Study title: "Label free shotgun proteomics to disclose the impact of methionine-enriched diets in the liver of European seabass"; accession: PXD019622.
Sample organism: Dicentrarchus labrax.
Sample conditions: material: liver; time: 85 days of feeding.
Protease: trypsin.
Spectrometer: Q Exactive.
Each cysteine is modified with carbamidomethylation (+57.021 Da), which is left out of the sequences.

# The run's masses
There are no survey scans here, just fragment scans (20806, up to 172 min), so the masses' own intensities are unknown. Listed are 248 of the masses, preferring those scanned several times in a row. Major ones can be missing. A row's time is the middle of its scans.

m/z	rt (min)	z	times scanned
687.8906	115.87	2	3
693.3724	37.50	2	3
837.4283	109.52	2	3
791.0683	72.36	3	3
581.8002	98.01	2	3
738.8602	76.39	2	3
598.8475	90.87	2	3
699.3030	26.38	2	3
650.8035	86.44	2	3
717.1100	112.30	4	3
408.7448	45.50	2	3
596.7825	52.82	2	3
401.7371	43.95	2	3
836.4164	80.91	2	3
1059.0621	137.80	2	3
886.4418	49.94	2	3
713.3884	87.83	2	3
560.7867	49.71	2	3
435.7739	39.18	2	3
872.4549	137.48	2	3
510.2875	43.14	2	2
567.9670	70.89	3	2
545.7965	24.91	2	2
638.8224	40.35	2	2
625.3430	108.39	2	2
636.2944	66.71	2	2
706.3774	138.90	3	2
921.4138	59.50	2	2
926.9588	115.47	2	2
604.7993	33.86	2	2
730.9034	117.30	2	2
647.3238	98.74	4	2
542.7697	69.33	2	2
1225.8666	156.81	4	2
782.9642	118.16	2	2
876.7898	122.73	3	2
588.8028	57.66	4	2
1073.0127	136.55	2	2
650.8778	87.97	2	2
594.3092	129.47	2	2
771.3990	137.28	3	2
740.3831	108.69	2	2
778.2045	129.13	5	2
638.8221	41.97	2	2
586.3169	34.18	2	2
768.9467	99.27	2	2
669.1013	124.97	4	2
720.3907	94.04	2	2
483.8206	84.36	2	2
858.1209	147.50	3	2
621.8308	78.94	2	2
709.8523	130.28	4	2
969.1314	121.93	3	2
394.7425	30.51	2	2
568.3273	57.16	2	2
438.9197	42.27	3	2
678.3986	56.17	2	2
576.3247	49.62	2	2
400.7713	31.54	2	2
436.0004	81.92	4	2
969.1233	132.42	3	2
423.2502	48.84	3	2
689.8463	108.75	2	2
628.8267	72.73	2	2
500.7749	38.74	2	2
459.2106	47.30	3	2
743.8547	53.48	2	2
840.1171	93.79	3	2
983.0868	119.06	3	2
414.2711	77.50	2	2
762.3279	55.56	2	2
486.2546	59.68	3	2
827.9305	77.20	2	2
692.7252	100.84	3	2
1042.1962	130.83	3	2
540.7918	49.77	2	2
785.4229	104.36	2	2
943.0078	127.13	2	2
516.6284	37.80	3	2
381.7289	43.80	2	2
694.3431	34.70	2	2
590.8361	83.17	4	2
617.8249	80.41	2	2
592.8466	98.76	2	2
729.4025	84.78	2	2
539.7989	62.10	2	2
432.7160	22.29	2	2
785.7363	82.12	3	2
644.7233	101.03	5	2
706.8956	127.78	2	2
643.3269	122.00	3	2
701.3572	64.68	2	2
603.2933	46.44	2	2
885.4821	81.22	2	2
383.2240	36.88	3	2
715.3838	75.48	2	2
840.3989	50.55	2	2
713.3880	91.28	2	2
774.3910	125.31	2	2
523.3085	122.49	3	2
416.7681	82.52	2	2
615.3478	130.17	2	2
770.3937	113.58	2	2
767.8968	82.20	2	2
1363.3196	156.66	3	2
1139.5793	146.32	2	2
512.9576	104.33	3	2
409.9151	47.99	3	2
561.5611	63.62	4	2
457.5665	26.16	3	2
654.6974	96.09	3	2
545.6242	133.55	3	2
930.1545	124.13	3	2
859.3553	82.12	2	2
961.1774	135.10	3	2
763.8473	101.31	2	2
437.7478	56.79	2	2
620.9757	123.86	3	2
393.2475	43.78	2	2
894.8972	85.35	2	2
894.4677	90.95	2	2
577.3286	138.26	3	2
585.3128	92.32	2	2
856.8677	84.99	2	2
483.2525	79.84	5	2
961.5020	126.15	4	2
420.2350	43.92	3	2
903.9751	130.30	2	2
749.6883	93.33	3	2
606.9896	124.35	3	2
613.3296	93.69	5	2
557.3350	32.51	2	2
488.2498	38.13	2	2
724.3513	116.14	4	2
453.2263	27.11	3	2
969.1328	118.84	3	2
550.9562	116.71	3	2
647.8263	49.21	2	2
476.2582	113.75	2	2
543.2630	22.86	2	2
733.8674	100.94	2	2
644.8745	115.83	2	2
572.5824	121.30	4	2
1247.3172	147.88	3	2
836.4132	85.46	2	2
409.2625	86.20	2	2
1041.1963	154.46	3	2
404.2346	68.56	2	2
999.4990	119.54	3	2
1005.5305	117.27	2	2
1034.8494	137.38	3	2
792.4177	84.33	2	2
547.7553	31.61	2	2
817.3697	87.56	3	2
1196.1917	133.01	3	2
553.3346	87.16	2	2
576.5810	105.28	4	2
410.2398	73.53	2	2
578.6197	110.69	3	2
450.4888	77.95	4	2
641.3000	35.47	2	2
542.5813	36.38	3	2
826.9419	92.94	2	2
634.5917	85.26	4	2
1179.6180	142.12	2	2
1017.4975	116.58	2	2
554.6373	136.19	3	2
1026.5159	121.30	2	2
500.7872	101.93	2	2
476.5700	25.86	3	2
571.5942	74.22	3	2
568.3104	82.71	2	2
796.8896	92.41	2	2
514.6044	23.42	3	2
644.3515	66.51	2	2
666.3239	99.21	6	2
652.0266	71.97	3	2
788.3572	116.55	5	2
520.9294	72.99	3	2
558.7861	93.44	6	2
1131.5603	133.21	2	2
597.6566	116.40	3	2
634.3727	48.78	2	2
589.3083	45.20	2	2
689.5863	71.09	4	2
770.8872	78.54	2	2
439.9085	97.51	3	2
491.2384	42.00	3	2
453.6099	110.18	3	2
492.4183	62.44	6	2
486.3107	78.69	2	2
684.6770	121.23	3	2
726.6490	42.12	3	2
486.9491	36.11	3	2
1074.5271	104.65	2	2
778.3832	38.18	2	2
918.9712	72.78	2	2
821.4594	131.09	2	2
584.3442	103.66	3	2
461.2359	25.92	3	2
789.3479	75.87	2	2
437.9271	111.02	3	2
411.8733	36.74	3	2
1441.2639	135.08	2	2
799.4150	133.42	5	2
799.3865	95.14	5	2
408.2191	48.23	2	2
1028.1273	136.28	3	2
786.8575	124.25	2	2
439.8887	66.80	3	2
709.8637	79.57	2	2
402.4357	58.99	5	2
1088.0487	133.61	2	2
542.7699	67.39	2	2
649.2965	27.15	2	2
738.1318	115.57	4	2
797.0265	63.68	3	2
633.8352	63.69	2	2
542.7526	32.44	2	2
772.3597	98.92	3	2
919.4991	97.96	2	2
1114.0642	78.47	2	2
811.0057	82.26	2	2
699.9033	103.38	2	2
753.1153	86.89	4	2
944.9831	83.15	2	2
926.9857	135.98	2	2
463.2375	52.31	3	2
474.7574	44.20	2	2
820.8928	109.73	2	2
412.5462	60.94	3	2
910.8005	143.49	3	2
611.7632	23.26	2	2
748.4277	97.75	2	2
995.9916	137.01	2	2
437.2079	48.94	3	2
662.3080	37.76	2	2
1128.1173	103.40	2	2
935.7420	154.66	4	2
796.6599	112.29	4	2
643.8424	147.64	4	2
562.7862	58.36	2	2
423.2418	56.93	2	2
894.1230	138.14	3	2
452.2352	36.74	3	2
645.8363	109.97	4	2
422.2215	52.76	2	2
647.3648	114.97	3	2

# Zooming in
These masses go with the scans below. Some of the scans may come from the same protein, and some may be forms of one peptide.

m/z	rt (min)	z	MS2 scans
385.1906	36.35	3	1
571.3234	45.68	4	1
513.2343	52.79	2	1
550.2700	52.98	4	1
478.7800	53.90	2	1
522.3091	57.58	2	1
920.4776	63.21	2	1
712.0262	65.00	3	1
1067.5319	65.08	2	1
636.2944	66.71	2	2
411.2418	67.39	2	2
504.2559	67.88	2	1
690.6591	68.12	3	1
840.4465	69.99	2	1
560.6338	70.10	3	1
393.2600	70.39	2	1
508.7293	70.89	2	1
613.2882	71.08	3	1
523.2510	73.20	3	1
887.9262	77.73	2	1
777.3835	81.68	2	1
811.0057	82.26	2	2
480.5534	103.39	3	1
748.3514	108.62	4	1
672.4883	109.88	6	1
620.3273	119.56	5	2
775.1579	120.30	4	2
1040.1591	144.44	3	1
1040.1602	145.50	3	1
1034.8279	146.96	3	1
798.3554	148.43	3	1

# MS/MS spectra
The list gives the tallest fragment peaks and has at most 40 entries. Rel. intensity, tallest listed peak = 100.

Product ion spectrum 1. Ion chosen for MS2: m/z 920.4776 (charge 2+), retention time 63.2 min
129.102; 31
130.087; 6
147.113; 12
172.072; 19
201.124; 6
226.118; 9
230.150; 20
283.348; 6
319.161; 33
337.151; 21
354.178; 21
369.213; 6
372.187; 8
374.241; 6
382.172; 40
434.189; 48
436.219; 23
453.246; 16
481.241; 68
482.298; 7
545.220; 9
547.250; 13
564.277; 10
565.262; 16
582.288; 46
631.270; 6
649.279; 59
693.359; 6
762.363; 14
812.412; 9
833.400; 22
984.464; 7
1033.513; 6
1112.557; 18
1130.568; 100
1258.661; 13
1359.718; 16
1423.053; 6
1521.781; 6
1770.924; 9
Putative IDs: {"[Gln->pyro-Glu]-QVGNVTKPTVAISQDGDK": 0.99}
Fragment annotation:
  129.10 y1-H2O
  130.09 y1-NH3
  147.11 y1
  172.07 internal GN
  201.12 internal VT
  230.15 internal TK
  319.16 y3
  354.18 a4
  369.21 internal PTVA
  372.19 internal GNVT
  382.17 b4
  434.19 y4
  453.25 a5
  481.24 b5
  482.30 internal PTVAI
  545.22 y5-NH3
  564.28 b6-H2O
  565.26 b6-NH3
  582.29 b6
  631.27 y6-H2O
  649.28 y6
  693.36 b7-NH3
  762.36 y7
  833.40 y8
  1033.51 y10
  1112.56 y11-H2O
  1130.57 y11
  1258.66 y12
  1359.72 y13
  1521.78 b15

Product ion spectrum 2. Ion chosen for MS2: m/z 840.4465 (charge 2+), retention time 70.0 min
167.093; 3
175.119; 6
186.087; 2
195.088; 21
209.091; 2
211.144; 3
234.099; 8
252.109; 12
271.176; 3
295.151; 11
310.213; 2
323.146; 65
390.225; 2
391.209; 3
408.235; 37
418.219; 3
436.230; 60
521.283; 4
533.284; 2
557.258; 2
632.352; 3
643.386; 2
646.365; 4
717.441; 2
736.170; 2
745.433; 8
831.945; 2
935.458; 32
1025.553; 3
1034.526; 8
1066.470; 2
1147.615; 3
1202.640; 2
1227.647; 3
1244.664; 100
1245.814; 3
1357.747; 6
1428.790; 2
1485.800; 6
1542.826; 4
Putative IDs: {"HGGAIPIVPTSEFQAR": 0.99}
Fragment annotation:
  167.09 a2
  175.12 y1
  186.09 internal GGA
  195.09 b2
  211.14 internal IP
  234.10 b3-H2O
  252.11 b3
  295.15 a4
  310.21 internal PIV
  323.15 b4
  408.24 a5
  418.22 b5-H2O
  436.23 b5
  521.28 y4
  533.28 b6
  646.37 b7
  717.44 a8
  745.43 b8
  935.46 y8
  1034.53 y9
  1147.62 y10
  1227.65 y11-NH3
  1244.66 y11
  1357.75 y12
  1428.79 y13
  1485.80 y14
  1542.83 y15

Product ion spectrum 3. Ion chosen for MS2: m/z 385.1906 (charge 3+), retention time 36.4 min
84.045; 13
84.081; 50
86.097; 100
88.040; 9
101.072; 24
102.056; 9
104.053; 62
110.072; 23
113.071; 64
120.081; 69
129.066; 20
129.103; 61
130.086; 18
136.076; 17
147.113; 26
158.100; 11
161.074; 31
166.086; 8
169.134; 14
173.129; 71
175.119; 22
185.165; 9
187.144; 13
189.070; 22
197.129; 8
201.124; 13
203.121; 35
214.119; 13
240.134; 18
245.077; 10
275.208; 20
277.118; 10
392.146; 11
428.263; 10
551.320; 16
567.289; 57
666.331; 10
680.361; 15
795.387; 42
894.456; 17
Putative IDs: {"AGMVDEFEKK": 0.99}
Fragment annotation:
  84.05 imm. E-H2O
  84.08 imm. K-NH3
  88.04 imm. D
  101.07 a2
  102.06 imm. E
  104.05 imm. M
  120.08 imm. F
  129.07 b2
  129.10 y1-H2O
  130.09 y1-NH3
  147.11 y1
  275.21 y2
  392.15 internal DEF
  551.32 y4
  680.36 y5
  795.39 y6
  894.46 y7

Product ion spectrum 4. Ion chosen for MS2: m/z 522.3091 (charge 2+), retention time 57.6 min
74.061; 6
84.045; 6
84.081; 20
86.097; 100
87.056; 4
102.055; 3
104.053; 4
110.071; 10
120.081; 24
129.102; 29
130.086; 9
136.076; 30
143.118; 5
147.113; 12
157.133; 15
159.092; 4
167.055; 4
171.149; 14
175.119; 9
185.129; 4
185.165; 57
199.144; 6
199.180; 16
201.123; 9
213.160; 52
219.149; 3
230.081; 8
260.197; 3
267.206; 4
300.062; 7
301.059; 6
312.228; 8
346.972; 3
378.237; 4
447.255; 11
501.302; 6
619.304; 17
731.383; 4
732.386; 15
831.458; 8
Putative IDs: {"VLVIGDSGVGK": 0.85, "VLVLGDSGVGK": 0.10}
Fragment annotation (first sequence):
  84.08 imm. K-NH3
  86.10 imm. L/I
  129.10 y1-H2O
  130.09 y1-NH3
  147.11 y1
  185.17 a2
  213.16 b2
  312.23 b3
  447.26 y5
  619.30 y7
  732.39 y8
  831.46 y9

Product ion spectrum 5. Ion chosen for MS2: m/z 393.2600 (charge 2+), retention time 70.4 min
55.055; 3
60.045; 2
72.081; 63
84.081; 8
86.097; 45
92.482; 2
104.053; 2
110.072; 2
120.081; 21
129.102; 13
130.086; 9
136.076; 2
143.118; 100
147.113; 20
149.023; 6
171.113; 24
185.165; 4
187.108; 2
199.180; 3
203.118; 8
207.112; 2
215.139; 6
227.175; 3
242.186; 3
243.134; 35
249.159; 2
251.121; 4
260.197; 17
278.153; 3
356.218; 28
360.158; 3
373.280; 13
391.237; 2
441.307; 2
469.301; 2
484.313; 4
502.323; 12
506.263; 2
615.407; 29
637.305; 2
Putative IDs: {"AVIELLK": 0.95}
Fragment annotation:
  72.08 imm. V
  84.08 imm. K-NH3
  86.10 imm. L/I
  129.10 y1-H2O
  130.09 y1-NH3
  143.12 a2
  147.11 y1
  171.11 b2
  199.18 internal LL-CO
  215.14 internal IE-CO
  227.18 internal LL
  242.19 y2-H2O
  243.13 internal IE
  260.20 y2
  356.22 internal IEL
  373.28 y3
  469.30 internal IELL
  484.31 y4-H2O
  502.32 y4
  615.41 y5

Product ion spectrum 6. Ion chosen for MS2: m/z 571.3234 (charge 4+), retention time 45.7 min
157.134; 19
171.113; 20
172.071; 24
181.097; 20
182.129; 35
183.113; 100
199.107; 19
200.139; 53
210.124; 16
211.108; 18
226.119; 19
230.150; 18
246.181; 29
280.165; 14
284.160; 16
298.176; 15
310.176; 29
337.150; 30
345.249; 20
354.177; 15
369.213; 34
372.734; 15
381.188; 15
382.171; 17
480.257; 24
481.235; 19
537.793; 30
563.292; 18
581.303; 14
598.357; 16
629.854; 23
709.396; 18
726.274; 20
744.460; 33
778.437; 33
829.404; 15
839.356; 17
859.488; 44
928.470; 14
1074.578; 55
Putative IDs: {"QVGNVTKPTVAISQDGDKVVVK": 0.90}
Fragment annotation:
  171.11 internal VA
  172.07 internal GN
  181.10 internal PT-H2O
  199.11 internal PT
  200.14 a2
  210.12 b2-H2O
  211.11 b2-NH3
  230.15 internal TK
  246.18 y2
  280.17 internal PTV-H2O
  298.18 internal PTV
  345.25 y3
  369.21 internal PTVA
  372.73 y7(2+)
  381.19 b4-H2O
  382.17 b4-NH3
  480.26 b5-H2O
  481.24 b5-NH3
  537.79 y10(2+)
  581.30 b6-H2O
  629.85 y12(2+)
  709.40 b7-H2O
  744.46 y7
  778.44 y15(2+)
  859.49 y8
  1074.58 y10

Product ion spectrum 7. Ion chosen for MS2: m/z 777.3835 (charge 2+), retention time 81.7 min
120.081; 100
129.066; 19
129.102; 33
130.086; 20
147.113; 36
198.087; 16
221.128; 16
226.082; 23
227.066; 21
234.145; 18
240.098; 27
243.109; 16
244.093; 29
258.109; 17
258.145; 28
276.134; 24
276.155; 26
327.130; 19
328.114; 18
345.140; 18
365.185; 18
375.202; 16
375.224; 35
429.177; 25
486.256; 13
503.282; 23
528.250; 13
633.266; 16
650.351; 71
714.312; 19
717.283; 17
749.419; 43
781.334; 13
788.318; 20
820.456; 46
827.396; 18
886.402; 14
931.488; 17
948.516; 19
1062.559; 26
Putative IDs: {"QDTFNQAVFQVEK": 0.99}
Fragment annotation:
  120.08 imm. F
  129.10 y1-H2O
  130.09 y1-NH3
  147.11 y1
  226.08 b2-H2O
  227.07 b2-NH3
  243.11 internal NQ
  244.09 b2
  258.15 y2-H2O
  276.13 internal FQ
  276.16 y2
  327.13 b3-H2O
  328.11 b3-NH3
  345.14 b3
  375.20 internal VFQ
  375.22 y3
  486.26 y4-NH3
  503.28 y4
  650.35 y5
  717.28 b6-NH3
  749.42 y6
  788.32 b7-NH3
  820.46 y7
  886.40 b8-H2O
  931.49 y8-NH3
  948.52 y8
  1062.56 y9

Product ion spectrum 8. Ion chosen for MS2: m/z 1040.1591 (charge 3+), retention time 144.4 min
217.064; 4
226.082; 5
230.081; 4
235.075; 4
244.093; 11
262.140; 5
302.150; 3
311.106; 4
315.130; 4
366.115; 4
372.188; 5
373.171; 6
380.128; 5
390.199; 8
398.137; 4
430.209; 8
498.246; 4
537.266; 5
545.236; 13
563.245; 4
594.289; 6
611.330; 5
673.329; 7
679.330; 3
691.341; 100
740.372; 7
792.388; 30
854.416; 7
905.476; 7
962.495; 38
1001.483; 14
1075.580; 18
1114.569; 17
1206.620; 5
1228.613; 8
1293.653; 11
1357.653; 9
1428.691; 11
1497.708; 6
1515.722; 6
Putative IDs: {"GVFHGIENFINEASYM[Oxidation]SMLGLTPGFQDK": 0.99}
Fragment annotation:
  217.06 internal M[Oxidation]S-H2O
  226.08 internal EN-H2O
  235.08 internal M[Oxidation]S
  244.09 internal EN
  262.14 y2
  302.15 internal PGF
  311.11 internal YM[Oxidation]
  315.13 internal NEA
  366.12 internal M[Oxidation]SM
  372.19 y3-H2O
  373.17 y3-NH3
  380.13 internal SYM[Oxidation]-H2O
  390.20 y3
  398.14 internal SYM[Oxidation]
  430.21 internal PGFQ
  498.25 b5
  537.27 y4
  545.24 internal PGFQD
  594.29 y5
  611.33 b6
  673.33 y6-H2O
  679.33 b12(2+)
  691.34 y6
  740.37 b7
  792.39 y7
  854.42 b8
  905.48 y8
  962.50 y9
  1001.48 b9
  1075.58 y10
  1114.57 b10
  1206.62 y11
  1228.61 b11
  1293.65 y12
  1357.65 b12
  1428.69 b13
  1497.71 b14-H2O
  1515.72 b14

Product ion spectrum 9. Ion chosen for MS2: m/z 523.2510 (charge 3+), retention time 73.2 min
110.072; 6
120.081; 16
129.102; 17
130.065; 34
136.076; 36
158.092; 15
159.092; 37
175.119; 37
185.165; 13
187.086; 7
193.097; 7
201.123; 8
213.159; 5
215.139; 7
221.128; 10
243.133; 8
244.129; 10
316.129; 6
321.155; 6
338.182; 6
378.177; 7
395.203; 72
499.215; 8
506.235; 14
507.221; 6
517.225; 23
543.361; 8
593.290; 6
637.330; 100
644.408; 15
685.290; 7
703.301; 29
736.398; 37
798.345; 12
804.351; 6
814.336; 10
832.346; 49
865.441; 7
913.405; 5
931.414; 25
Putative IDs: {"KDSGEWEVIEGYR": 0.99}
Fragment annotation:
  136.08 imm. Y
  158.09 y1-NH3
  159.09 imm. W
  175.12 y1
  185.17 internal VI-CO
  213.16 internal VI
  215.14 internal IE-CO
  243.13 internal IE
  244.13 b2
  316.13 internal EW
  321.16 y2-NH3
  338.18 y2
  378.18 y3-NH3
  395.20 y3
  499.22 b5-H2O
  506.24 y4-H2O
  507.22 y4-NH3
  517.23 b5
  637.33 y5
  685.29 b6-H2O
  703.30 b6
  736.40 y6
  804.35 a7
  814.34 b7-H2O
  832.35 b7
  865.44 y7
  913.41 b8-H2O
  931.41 b8

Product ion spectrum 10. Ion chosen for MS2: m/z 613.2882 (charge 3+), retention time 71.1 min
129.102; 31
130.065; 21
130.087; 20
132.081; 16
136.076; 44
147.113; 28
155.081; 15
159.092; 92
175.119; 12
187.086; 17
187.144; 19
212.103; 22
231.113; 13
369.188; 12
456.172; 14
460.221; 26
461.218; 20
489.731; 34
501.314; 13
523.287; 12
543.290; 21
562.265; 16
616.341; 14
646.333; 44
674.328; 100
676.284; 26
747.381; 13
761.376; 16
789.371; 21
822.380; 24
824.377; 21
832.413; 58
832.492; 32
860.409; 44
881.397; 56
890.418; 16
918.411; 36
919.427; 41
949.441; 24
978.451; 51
Putative IDs: {"TRVEGMWPGGEDFTQK": 0.90}
Fragment annotation:
  129.10 y1-H2O
  130.09 y1-NH3
  147.11 y1
  155.08 internal PG
  159.09 imm. W
  212.10 internal PGG
  456.17 internal PGGED
  489.73 y9(2+)
  523.29 y4
  543.29 b5
  646.33 a6
  674.33 b6
  824.38 y7
  832.41 a7
  860.41 b7
  881.40 y8
  919.43 p(2+)
  978.45 y9
Further peaks fit a co-eluting peptide: QFSDMDVNLR (2+), giving y1 175.12, y4 501.31, y5 616.34, y6 747.38, y8 949.44

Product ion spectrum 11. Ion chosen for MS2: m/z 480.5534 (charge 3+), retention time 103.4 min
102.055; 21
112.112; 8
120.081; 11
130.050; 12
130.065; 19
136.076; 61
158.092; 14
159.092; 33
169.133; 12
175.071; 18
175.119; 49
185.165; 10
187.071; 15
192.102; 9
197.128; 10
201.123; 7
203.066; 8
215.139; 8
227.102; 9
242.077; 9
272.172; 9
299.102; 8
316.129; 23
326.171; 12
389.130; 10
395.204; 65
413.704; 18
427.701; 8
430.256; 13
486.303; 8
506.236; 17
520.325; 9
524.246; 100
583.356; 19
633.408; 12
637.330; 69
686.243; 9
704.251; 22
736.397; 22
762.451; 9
Against scan 9, this peptide measures about 128.09 Da lighter. The peaks in common include scan 9's y1, y3, y5 and y6. Moved by the same mass: scan 9's b5 to 389.13 (b4 here), b7 to 704.25 (b6 here).
Putative IDs: {"DSGEWEVIEGYR": 0.99}
Fragment annotation:
  102.06 imm. E
  136.08 imm. Y
  158.09 y1-NH3
  159.09 imm. W
  175.07 a2
  175.12 y1
  187.07 internal GE
  203.07 b2
  242.08 b3-H2O
  316.13 internal EW
  389.13 b4
  395.20 y3
  506.24 y4-H2O
  524.25 y4
  637.33 y5
  686.24 b6-H2O
  704.25 b6
  736.40 y6

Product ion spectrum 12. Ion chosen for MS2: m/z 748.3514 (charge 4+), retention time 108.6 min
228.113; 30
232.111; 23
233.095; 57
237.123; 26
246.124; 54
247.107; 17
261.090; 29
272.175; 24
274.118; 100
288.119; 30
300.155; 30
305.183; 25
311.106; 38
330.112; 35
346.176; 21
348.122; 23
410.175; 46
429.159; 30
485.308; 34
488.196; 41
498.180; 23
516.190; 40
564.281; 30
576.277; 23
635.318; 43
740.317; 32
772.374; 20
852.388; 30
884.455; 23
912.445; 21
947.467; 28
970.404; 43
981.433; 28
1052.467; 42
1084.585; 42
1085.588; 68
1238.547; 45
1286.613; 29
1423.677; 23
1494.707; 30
Putative IDs: {"EMSWIADTYANTIAHTDINAHACVTGK": 0.90}
Fragment annotation:
  233.10 a2
  261.09 b2
  288.12 internal ADT
  300.16 internal IAD
  305.18 y3
  330.11 b3-H2O
  348.12 b3
  516.19 b4-H2O
  564.28 y5
  635.32 y6
  772.37 y7
  947.47 y18(2+)
  1286.61 y12
  1423.68 y13
  1494.71 y14

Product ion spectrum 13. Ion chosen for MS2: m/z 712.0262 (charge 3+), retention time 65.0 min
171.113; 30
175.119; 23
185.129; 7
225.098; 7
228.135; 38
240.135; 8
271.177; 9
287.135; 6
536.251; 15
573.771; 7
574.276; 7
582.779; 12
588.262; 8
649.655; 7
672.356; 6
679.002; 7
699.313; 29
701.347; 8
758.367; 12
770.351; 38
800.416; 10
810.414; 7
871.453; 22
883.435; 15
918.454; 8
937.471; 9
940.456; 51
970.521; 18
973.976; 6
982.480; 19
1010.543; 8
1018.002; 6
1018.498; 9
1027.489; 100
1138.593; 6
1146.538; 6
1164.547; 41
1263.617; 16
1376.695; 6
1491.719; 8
Putative IDs: {"VAGASEKDIVHSGLAYTMER": 0.99}
Fragment annotation:
  171.11 b2
  175.12 y1
  185.13 internal LA
  225.10 internal HS
  228.14 b3
  287.14 y2-NH3
  536.25 y4
  573.77 y10-H2O(2+)
  574.28 y10-H2O(2+) isotope
  582.78 y10(2+)
  679.00 y19(3+)
  699.31 y5
  758.37 b8
  770.35 y6
  810.41 y14(2+)
  871.45 b9
  883.44 y7
  918.45 y16(2+)
  940.46 y8
  970.52 b10
  973.98 y18-NH3(2+)
  982.48 y18(2+)
  1018.00 y19(2+)
  1018.50 y19(2+) isotope
  1027.49 y9
  1146.54 y10-H2O
  1164.55 y10
  1263.62 y11
  1376.70 y12
  1491.72 y13

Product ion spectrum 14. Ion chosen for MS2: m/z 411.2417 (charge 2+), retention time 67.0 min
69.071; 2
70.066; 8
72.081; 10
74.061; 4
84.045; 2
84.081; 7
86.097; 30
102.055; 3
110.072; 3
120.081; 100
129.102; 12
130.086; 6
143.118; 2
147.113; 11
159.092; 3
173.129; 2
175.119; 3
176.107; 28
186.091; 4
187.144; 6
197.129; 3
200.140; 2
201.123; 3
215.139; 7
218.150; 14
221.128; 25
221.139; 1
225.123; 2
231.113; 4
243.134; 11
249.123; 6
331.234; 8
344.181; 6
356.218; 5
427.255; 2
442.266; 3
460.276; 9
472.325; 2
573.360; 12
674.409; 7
Putative IDs: {"FTIELAK": 0.99}
Fragment annotation:
  74.06 imm. T
  84.05 imm. E-H2O
  84.08 imm. K-NH3
  86.10 imm. L/I
  102.06 imm. E
  120.08 imm. F
  129.10 y1-H2O
  130.09 y1-NH3
  147.11 y1
  187.14 internal TI-CO
  197.13 internal TI-H2O
  200.14 y2-H2O
  201.12 y2-NH3
  215.14 internal TI
  218.15 y2
  221.13 a2
  225.12 internal IE-H2O
  231.11 b2-H2O
  243.13 internal IE
  249.12 b2
  331.23 y3
  344.18 internal TIE
  356.22 internal IEL
  427.26 internal IELA
  442.27 y4-H2O
  460.28 y4
  573.36 y5
  674.41 y6

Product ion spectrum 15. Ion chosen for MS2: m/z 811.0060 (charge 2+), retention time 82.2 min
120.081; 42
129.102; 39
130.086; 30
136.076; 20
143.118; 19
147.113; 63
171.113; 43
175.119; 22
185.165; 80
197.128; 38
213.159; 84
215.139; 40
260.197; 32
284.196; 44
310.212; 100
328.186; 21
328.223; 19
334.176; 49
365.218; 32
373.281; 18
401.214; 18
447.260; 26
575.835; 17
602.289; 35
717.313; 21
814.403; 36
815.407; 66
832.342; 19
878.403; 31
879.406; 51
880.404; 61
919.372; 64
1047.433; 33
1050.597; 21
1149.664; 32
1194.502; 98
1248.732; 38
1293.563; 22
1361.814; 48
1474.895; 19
Putative IDs: {"VLVGEEVRPAVVLIK": 0.90}
Fragment annotation:
  129.10 y1-H2O
  130.09 y1-NH3
  147.11 y1
  185.17 a2
  213.16 b2
  260.20 y2
  373.28 y3
  1050.60 b10
  1149.66 b11
  1248.73 b12
  1361.81 b13
  1474.90 b14

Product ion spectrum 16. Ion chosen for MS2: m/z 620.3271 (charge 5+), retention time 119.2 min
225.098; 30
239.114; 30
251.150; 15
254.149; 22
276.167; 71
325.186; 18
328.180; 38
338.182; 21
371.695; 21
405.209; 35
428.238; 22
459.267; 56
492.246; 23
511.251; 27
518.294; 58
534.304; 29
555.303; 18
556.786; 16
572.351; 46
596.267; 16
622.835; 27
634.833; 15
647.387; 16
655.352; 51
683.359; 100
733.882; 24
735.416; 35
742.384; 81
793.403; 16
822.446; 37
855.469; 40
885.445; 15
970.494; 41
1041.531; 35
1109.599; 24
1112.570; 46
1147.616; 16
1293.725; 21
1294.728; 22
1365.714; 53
Putative IDs: {"NSPLVSHLSLFDIAHTPGVAADLSHIETR": 0.90}
Fragment annotation:
  225.10 internal SH
  239.11 internal HT
  251.15 internal HL
  254.15 internal PGV
  276.17 y2
  325.19 internal PGVA
  328.18 y5(2+)
  338.18 internal SHL
  371.70 y6(2+)
  405.21 y3
  428.24 y7(2+)
  511.25 internal PGVAAD
  518.29 y4
  534.30 internal PLVSH
  556.79 y10(2+)
  634.83 y12(2+)
  647.39 internal PLVSHL
  655.35 y5
  683.36 y13(2+)
  733.88 y14(2+)
  742.38 y6
  793.40 y15-H2O(2+)
  855.47 y7
  970.49 y8
  1041.53 y9
  1112.57 y10
  1365.71 y13

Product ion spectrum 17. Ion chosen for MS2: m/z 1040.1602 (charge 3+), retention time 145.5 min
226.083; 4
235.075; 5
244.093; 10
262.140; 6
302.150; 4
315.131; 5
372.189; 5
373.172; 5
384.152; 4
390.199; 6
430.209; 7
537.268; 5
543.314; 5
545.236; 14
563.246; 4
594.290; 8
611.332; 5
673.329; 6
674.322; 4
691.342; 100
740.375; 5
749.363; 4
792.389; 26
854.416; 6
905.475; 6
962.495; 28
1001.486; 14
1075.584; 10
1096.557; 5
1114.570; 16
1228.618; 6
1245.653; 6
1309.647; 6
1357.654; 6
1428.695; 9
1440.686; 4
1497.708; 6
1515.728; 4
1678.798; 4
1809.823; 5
The same precursor as scan 8. A modification may sit on another residue here, which would move the fragments between the two sites. Recurring here: that scan's y3, y4, y5, y6, y7, y8, y9 and y10.
Putative IDs: {"GVFHGIENFINEASYMSM[Oxidation]LGLTPGFQDK": 0.98}
Fragment annotation:
  226.08 internal EN-H2O
  235.08 internal SM[Oxidation]
  244.09 internal EN
  262.14 y2
  302.15 internal PGF
  315.13 internal NEA
  372.19 y3-H2O
  373.17 y3-NH3
  390.20 y3
  430.21 internal PGFQ
  537.27 y4
  545.24 internal PGFQD
  594.29 y5
  611.33 b6
  673.33 y6-H2O
  674.32 y6-NH3
  691.34 y6
  740.38 b7
  749.36 b14-H2O(2+)
  792.39 y7
  854.42 b8
  905.48 y8
  962.50 y9
  1001.49 b9
  1075.58 y10
  1096.56 b10-H2O
  1114.57 b10
  1228.62 b11
  1245.65 y12-CH4SO
  1309.65 y12
  1357.65 b12
  1428.70 b13
  1440.69 y13
  1497.71 b14-H2O
  1515.73 b14
  1678.80 b15
  1809.82 b16

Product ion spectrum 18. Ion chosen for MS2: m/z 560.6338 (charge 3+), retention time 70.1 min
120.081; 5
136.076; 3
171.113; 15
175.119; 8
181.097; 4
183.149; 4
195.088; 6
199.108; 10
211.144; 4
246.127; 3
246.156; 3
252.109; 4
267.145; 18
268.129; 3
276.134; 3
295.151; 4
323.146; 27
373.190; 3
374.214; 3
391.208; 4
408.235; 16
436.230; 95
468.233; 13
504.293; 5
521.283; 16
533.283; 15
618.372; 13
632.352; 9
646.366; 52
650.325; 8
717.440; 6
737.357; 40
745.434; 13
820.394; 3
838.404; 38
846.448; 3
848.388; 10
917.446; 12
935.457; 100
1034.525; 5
The same neutral mass as scan 2, in a different charge state and at about the same time. Recurring here: that scan's b5, b6, b7, b8, y1, y4, y8 and y9.
Putative IDs: {"HGGAIPIVPTSEFQAR": 0.99}
Fragment annotation:
  120.08 imm. F
  171.11 internal PT-CO
  175.12 y1
  181.10 internal PT-H2O
  183.15 internal IP-CO
  195.09 b2
  199.11 internal PT
  211.14 internal IP
  246.16 y2
  252.11 b3
  267.15 b6(2+)
  276.13 internal FQ
  295.15 a4
  323.15 b4
  374.21 y3
  408.24 a5
  436.23 b5
  468.23 y8(2+)
  521.28 y4
  533.28 b6
  618.37 a7
  646.37 b7
  650.33 y5
  717.44 a8
  737.36 y6
  745.43 b8
  820.39 y7-H2O
  838.40 y7
  917.45 y8-H2O
  935.46 y8
  1034.53 y9

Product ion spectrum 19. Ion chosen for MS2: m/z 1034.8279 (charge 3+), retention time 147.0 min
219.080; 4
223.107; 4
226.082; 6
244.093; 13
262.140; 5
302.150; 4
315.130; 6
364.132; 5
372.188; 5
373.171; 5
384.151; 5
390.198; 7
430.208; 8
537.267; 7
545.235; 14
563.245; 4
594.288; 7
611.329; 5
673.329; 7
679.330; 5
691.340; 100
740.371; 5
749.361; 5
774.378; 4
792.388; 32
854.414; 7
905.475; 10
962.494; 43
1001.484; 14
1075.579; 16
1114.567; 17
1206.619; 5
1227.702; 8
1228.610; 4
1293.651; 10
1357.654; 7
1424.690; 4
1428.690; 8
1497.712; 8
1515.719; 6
Against scan 8, the neutral mass is about 15.99 Da lighter. The peaks in common include that scan's y5, y6, y7, y8, y9, y10, y11 and y12.
Putative IDs: {"GVFHGIENFINEASYMSMLGLTPGFQDK": 0.99}
Fragment annotation:
  219.08 internal MS
  226.08 internal EN-H2O
  244.09 internal EN
  262.14 y2
  302.15 internal PGF
  315.13 internal NEA
  372.19 y3-H2O
  373.17 y3-NH3
  390.20 y3
  430.21 internal PGFQ
  537.27 y4
  545.24 internal PGFQD
  594.29 y5
  611.33 b6
  673.33 y6-H2O
  679.33 b12(2+)
  691.34 y6
  740.37 b7
  749.36 b14-H2O(2+)
  774.38 y7-H2O
  792.39 y7
  854.41 b8
  905.48 y8
  962.49 y9
  1001.48 b9
  1075.58 y10
  1114.57 b10
  1206.62 y11
  1228.61 b11
  1293.65 y12
  1357.65 b12
  1424.69 y13
  1428.69 b13
  1497.71 b14-H2O
  1515.72 b14

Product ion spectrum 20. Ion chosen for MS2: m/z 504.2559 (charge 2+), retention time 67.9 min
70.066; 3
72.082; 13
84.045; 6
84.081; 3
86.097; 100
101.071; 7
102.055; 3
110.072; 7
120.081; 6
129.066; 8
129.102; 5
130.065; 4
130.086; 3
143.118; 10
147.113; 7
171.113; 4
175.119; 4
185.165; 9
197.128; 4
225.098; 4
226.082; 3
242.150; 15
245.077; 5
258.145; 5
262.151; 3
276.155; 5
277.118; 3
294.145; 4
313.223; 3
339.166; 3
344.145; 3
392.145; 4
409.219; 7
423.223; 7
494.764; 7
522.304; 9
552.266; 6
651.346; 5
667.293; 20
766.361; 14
Putative IDs: {"AGLVDEFEK": 0.99}
Fragment annotation:
  72.08 imm. V
  84.05 imm. E-H2O
  84.08 imm. K-NH3
  86.10 imm. L/I
  101.07 a2
  102.06 imm. E
  120.08 imm. F
  129.07 b2
  129.10 y1-H2O
  130.09 y1-NH3
  143.12 internal GL-CO
  147.11 y1
  171.11 internal GL
  242.15 b3
  245.08 internal DE
  258.15 y2-H2O
  276.16 y2
  277.12 internal EF
  344.15 internal VDE
  392.15 internal DEF
  423.22 y3
  552.27 y4
  667.29 y5
  766.36 y6

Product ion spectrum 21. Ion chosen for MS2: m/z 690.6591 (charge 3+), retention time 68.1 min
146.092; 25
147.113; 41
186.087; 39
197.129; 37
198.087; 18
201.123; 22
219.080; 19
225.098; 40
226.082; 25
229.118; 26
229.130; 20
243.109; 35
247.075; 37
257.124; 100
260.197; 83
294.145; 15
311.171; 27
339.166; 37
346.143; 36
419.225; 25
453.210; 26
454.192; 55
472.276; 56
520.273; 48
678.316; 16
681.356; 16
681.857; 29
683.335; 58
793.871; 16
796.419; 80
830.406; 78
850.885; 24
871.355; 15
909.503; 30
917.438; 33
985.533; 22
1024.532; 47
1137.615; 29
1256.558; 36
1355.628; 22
Putative IDs: {"AGQIDMVVSDHSPCTPDLK": 0.99}
Fragment annotation:
  147.11 y1
  229.13 a3
  257.12 b3
  260.20 y2
  346.14 internal DMV
  472.28 y4
  678.32 y12(2+)
  830.41 y7
  850.89 y15(2+)
  917.44 y8
  1256.56 y11
  1355.63 y12
Further peaks fit a co-eluting peptide: QNIDILYTGSQK (2+), giving b2 243.11, y4 419.23, y5 520.27, y6 683.34, y7 796.42, y8 909.50, y9 1024.53, y10 1137.62

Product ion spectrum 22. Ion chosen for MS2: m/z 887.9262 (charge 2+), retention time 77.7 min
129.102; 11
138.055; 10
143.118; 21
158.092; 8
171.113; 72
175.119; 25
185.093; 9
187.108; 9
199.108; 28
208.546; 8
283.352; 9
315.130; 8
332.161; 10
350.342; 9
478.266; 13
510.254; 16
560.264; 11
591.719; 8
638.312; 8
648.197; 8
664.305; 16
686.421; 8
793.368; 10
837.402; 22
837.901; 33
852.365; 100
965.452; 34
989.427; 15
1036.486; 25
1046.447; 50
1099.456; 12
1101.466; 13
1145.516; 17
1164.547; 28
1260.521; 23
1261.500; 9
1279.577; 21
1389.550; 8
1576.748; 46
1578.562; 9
Putative IDs: {"TPPSLDQALPECYQR": 0.99}
Fragment annotation:
  158.09 y1-NH3
  171.11 a2
  175.12 y1
  185.09 internal PS
  199.11 b2
  315.13 internal DQA
  478.27 b5-H2O
  510.25 internal PPSLD
  638.31 internal PPSLDQ
  793.37 b8-NH3
  837.40 y14(2+)
  837.90 y14(2+) isotope
  852.37 y6
  965.45 y7
  1036.49 y8
  1164.55 y9
  1279.58 y10
  1576.75 y13

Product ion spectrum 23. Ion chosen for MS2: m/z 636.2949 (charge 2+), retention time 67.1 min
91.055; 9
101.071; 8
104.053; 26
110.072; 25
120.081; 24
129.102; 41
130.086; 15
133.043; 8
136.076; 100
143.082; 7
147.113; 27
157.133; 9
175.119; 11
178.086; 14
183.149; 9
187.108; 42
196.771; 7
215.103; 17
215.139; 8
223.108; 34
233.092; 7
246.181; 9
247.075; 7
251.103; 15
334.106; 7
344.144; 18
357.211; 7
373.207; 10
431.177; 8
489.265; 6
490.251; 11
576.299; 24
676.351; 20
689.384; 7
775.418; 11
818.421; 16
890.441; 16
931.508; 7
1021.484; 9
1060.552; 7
Putative IDs: {"YSMDVSVDEVK": 0.99}
Fragment annotation:
  104.05 imm. M
  129.10 y1-H2O
  130.09 y1-NH3
  136.08 imm. Y
  147.11 y1
  187.11 internal VS
  215.10 internal DV
  223.11 a2
  233.09 b2-H2O
  246.18 y2
  247.08 internal MD
  251.10 b2
  334.11 internal SMD
  344.14 internal VDE
  357.21 y3-H2O
  431.18 internal SVDE
  490.25 y4
  676.35 y6
  775.42 y7
  890.44 y8
  1021.48 y9

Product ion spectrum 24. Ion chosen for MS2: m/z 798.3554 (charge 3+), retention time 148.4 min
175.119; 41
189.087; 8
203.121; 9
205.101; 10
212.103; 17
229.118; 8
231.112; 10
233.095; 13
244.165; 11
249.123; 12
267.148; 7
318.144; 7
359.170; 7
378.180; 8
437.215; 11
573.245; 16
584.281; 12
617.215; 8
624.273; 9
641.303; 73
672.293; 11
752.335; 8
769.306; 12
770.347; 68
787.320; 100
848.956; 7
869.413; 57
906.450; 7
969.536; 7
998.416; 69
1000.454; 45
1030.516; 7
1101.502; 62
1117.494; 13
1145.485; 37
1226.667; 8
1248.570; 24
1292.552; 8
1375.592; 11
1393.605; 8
Putative IDs: {"AVDRDDDPNFFTMVEGFFDR": 0.99}
Fragment annotation:
  175.12 y1
  205.10 internal TM-CO
  212.10 internal PN
  229.12 internal VE
  231.11 internal FT-H2O
  233.10 internal TM
  249.12 internal FT
  359.17 internal PNF
  437.22 y3
  573.25 b10(2+)
  584.28 y4
  624.27 y5-NH3
  641.30 y5
  672.29 b6
  752.34 y6-H2O
  769.31 b7-H2O
  770.35 y6
  787.32 b7
  869.41 y7
  998.42 b9
  1000.45 y8
  1101.50 y9
  1117.49 a10
  1145.49 b10
  1248.57 y10
  1292.55 b11
  1375.59 b12-H2O
  1393.61 b12

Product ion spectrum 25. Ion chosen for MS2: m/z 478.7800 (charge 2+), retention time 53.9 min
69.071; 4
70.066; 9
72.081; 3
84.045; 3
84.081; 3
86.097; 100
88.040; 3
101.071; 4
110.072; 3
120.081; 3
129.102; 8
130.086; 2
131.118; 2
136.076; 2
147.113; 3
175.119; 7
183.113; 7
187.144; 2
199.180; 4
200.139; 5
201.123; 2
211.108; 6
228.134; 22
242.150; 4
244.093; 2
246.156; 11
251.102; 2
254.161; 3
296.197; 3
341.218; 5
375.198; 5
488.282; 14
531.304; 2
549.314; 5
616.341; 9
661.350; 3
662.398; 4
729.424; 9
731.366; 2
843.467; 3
Putative IDs: {"INLQIEAR": 0.99}
Fragment annotation:
  84.05 imm. E-H2O
  86.10 imm. L/I
  101.07 imm. Q
  175.12 y1
  200.14 a2
  211.11 b2-NH3
  228.13 b2
  242.15 internal LQ
  246.16 y2
  341.22 b3
  375.20 y3
  488.28 y4
  616.34 y5
  729.42 y6
  843.47 y7

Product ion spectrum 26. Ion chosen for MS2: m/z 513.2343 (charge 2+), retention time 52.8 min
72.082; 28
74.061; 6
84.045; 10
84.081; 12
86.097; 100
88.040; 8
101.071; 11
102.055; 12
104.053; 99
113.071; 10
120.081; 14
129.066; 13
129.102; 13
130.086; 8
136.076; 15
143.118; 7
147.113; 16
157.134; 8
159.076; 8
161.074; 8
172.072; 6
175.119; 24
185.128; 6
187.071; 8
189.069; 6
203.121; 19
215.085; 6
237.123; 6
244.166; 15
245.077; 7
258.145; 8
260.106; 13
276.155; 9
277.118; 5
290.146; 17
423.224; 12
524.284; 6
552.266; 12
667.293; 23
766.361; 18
Against scan 3, this peptide measures about 128.10 Da lighter. Recurring here: that scan's b2 and y1. Shifted by that mass: that scan's y4 to 423.22 (y3 here), y5 to 552.27 (y4 here), y6 to 667.29 (y5 here), y7 to 766.36 (y6 here).
Putative IDs: {"AGMVDEFEK": 0.99}
Fragment annotation:
  72.08 imm. V
  84.05 imm. E-H2O
  84.08 imm. K-NH3
  88.04 imm. D
  101.07 a2
  102.06 imm. E
  104.05 imm. M
  120.08 imm. F
  129.07 b2
  129.10 y1-H2O
  130.09 y1-NH3
  147.11 y1
  161.07 internal GM-CO
  189.07 internal GM
  245.08 internal DE
  258.15 y2-H2O
  260.11 b3
  276.16 y2
  277.12 internal EF
  423.22 y3
  552.27 y4
  667.29 y5
  766.36 y6

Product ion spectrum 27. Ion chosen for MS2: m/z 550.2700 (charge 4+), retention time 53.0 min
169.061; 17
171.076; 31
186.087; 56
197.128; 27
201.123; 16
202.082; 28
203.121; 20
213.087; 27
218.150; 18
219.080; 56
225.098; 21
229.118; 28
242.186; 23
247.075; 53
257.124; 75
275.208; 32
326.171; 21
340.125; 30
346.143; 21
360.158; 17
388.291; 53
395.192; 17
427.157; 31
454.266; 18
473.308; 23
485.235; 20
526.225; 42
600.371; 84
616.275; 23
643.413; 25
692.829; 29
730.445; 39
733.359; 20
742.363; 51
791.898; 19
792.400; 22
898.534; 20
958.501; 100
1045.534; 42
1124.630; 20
Relative to scan 21, this peptide measures about 128.10 Da heavier. Recurring here: scan 21's b3. Shifted by that mass: that scan's y1 to 275.21 (y2 here), y2 to 388.29 (y3 here), y4 to 600.37 (y5 here), y7 to 958.50 (y8 here), y8 to 1045.53 (y9 here).
Putative IDs: {"AGQIDMVVSDHSPCTPDLKK": 0.99}
Fragment annotation:
  186.09 internal GQ
  201.12 internal ID-CO
  213.09 internal PD
  219.08 internal DM-CO
  225.10 internal HS
  229.12 internal ID
  242.19 internal LK
  247.08 internal DM
  257.12 b3
  275.21 y2
  326.17 internal PDL
  340.13 internal SDH
  346.14 internal DMV
  360.16 internal IDM
  388.29 y3
  427.16 internal SDHS
  454.27 internal PDLK
  485.24 b5
  600.37 y5
  616.28 b6
  692.83 y12(2+)
  733.36 y13-H2O(2+)
  742.36 y13(2+)
  791.90 y14(2+)
  792.40 y14(2+) isotope
  958.50 y8
  1045.53 y9
Further peaks fit a co-eluting peptide: SNMGHPEPASGLAALAK (3+), giving b2 202.08, y2 218.15, y5 473.31, y7 643.41, y8 730.45, y10 898.53, y12 1124.63

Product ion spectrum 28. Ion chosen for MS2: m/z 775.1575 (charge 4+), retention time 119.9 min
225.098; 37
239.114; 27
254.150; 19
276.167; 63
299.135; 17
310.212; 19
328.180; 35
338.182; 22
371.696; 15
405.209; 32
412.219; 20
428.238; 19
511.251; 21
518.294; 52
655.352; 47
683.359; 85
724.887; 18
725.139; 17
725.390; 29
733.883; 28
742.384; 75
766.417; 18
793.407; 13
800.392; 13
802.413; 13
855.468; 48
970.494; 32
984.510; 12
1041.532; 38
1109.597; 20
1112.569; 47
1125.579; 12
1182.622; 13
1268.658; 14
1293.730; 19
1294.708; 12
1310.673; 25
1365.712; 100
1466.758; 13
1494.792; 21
The same neutral mass as scan 16, at another charge. Recurring here: scan 16's y7, y7(2+), y8, y9, y10, y13, y13(2+) and y14(2+).
Putative IDs: {"NSPLVSHLSLFDIAHTPGVAADLSHIETR": 0.99}
Fragment annotation:
  225.10 internal SH
  239.11 internal HT
  254.15 internal PGV
  276.17 y2
  299.14 b3
  310.21 internal PLV
  328.18 y5(2+)
  338.18 internal SHL
  371.70 y6(2+)
  405.21 y3
  412.22 b4
  428.24 y7(2+)
  511.25 internal PGVAAD
  518.29 y4
  655.35 y5
  683.36 y13(2+)
  724.89 y27(4+)
  725.14 y27(4+) isotope
  725.39 y27(4+) 2nd isotope
  733.88 y14(2+)
  742.38 y6
  793.41 y15-H2O(2+)
  802.41 y15(2+)
  855.47 y7
  970.49 y8
  1041.53 y9
  1112.57 y10
  1125.58 y21(2+)
  1268.66 y12
  1310.67 b12
  1365.71 y13
  1466.76 y14
  1494.79 b14

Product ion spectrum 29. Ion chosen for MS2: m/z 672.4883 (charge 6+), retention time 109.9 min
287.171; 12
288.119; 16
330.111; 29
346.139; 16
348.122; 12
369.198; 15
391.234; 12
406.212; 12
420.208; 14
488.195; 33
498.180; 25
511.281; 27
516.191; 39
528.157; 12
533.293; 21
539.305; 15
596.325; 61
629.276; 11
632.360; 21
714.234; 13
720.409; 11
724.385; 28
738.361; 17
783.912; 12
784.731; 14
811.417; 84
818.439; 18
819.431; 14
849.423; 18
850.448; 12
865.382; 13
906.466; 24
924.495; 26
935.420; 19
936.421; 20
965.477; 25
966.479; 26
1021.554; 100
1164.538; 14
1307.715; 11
Putative IDs: {"EMSWIADTFATTMGHYDINAHACVTGKPISQGGIHGR": 0.90}
Fragment annotation:
  287.17 internal TGK
  288.12 internal ADT
  330.11 b3-H2O
  348.12 b3
  369.20 y3
  406.21 y8(2+)
  511.28 y10(2+)
  516.19 b4-H2O
  539.31 y5
  596.33 y6
  629.28 b5-H2O
  724.39 y7
  783.91 y15(2+)
  811.42 y8
  819.43 y16(2+)
  924.50 y9
  1021.55 y10
  1164.54 b32(3+)
  1307.72 y13

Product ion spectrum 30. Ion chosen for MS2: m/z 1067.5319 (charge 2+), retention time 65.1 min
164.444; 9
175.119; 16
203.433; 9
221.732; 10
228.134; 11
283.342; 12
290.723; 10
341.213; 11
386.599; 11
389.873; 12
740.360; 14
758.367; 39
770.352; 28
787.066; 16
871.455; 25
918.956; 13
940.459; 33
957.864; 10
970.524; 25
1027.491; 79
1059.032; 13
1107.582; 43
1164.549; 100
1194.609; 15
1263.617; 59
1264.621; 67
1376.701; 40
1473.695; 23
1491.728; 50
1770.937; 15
Same neutral mass as scan 13, in a different charge state and at about the same time. Shared peaks include that scan's y1, y6, y8, y9, y10, y11, y12 and y13.
Putative IDs: {"VAGASEKDIVHSGLAYTMER": 0.90}
Fragment annotation:
  175.12 y1
  228.13 b3
  740.36 b8-H2O
  758.37 b8
  770.35 y6
  871.46 b9
  940.46 y8
  970.52 b10
  1027.49 y9
  1059.03 p-NH3(2+)
  1107.58 b11
  1164.55 y10
  1194.61 b12
  1263.62 y11
  1264.62 y11 isotope
  1376.70 y12
  1491.73 y13

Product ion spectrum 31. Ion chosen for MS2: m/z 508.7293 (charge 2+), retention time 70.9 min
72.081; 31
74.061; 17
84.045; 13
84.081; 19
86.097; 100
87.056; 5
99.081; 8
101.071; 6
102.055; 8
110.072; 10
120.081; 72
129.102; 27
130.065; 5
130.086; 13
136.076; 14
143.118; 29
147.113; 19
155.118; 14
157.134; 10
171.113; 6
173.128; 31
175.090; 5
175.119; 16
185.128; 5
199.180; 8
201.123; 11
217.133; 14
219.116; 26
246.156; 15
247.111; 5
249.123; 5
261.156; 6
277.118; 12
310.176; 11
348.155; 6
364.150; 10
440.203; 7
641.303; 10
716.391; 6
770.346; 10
Relative to scan 24, the neutral mass is about 1376.60 Da lighter. Recurring here: scan 24's y1, y5 and y6.
Putative IDs: {"M[Oxidation]VEGFFDR": 0.90}
Fragment annotation:
  72.08 imm. V
  84.05 imm. E-H2O
  102.06 imm. E
  120.08 imm. F
  175.12 y1
  219.12 a2
  247.11 b2
  348.16 a3
  641.30 y5
  770.35 y6

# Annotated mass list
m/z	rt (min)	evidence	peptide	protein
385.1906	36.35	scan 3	AGMVDEFEKK	atp5pd
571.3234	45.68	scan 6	QVGNVTKPTVAISQDGDKVVVK	fabp7a
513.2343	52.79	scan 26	AGMVDEFEK	atp5pd
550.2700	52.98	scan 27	AGQIDMVVSDHSPCTPDLKK	allantoinase (A0A8P4GI96)
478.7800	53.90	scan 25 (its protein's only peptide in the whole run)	INLQIEAR	dsc2l (rests on one peptide)
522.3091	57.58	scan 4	VLVIGDSGVGK	a variant or close relative of Ras-related protein Rab-14 (A0A8P4KE37)
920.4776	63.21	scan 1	[Gln->pyro-Glu]-QVGNVTKPTVAISQDGDK	fabp7a
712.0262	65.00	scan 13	VAGASEKDIVHSGLAYTMER	glud1b
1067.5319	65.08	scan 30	VAGASEKDIVHSGLAYTMER	glud1b
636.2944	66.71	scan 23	YSMDVSVDEVK	a variant or close relative of glud1b
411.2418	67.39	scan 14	FTIELAK	glud1b
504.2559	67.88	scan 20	AGLVDEFEK	a variant or close relative of atp5pd
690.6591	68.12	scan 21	AGQIDMVVSDHSPCTPDLK	allantoinase (A0A8P4GI96)
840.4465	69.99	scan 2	HGGAIPIVPTSEFQAR	a variant or close relative of glud1b
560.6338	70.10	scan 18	HGGAIPIVPTSEFQAR	a variant or close relative of glud1b
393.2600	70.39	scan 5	AVIELLK	naglu
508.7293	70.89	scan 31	M[Oxidation]VEGFFDR	glud1b
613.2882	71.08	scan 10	TRVEGMWPGGEDFTQK	shc2
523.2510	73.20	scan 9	KDSGEWEVIEGYR	a variant or close relative of glud1b
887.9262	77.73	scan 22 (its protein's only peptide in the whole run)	TPPSLDQALPECYQR	Zinc transporter (A0A8P4JYD5) (rests on one peptide)
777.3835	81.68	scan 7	QDTFNQAVFQVEK	naglu
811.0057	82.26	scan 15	VLVGEEVRPAVVLIK	allantoinase (A0A8P4GI96)
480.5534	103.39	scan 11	DSGEWEVIEGYR	a variant or close relative of glud1b
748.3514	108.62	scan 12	EMSWIADTYANTIAHTDINAHACVTGK	glud1b
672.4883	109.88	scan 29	EMSWIADTFATTMGHYDINAHACVTGKPISQGGIHGR	a variant or close relative of glud1b
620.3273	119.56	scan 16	NSPLVSHLSLFDIAHTPGVAADLSHIETR	Malate dehydrogenase (A0A8C4I617)
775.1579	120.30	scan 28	NSPLVSHLSLFDIAHTPGVAADLSHIETR	Malate dehydrogenase (A0A8C4I617)
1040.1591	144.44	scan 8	GVFHGIENFINEASYM[Oxidation]SMLGLTPGFQDK	glud1b
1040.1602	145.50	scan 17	GVFHGIENFINEASYMSM[Oxidation]LGLTPGFQDK	glud1b
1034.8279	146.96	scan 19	GVFHGIENFINEASYMSMLGLTPGFQDK	glud1b
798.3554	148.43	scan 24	AVDRDDDPNFFTMVEGFFDR	a variant or close relative of glud1b

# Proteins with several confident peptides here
- Scans 1 and 6: 2 peptides of Cellular retinoic acid-binding protein 1 (fabp7a, A0A8P4KRT7). These scans cover residues 32-53 of its 132 residues.
- Scans 2, 8, 9, 11, 12, 13, 14, 17, 18, 19, 23, 24, 29, 30 and 31: 11 peptides of glutamate dehydrogenase [NAD(P)(+)] (glud1b, A0A8C4IDJ8) or of its close relatives.
- Scans 3, 20 and 26: 3 peptides of ATP synthase subunit d, mitochondrial (atp5pd, A0A8P4KGJ6) or of its close relatives.
- Scans 5 and 7: 2 peptides of Alpha-N-acetylglucosaminidase (naglu, A0A8C4HXA3). These scans cover residues 43-49 and 703-715 of its 751 residues.
- Scans 15, 21 and 27: 3 peptides of allantoinase (zgc:103559, A0A8P4GI96). These scans cover residues 15-29 and 305-324 of its 452 residues.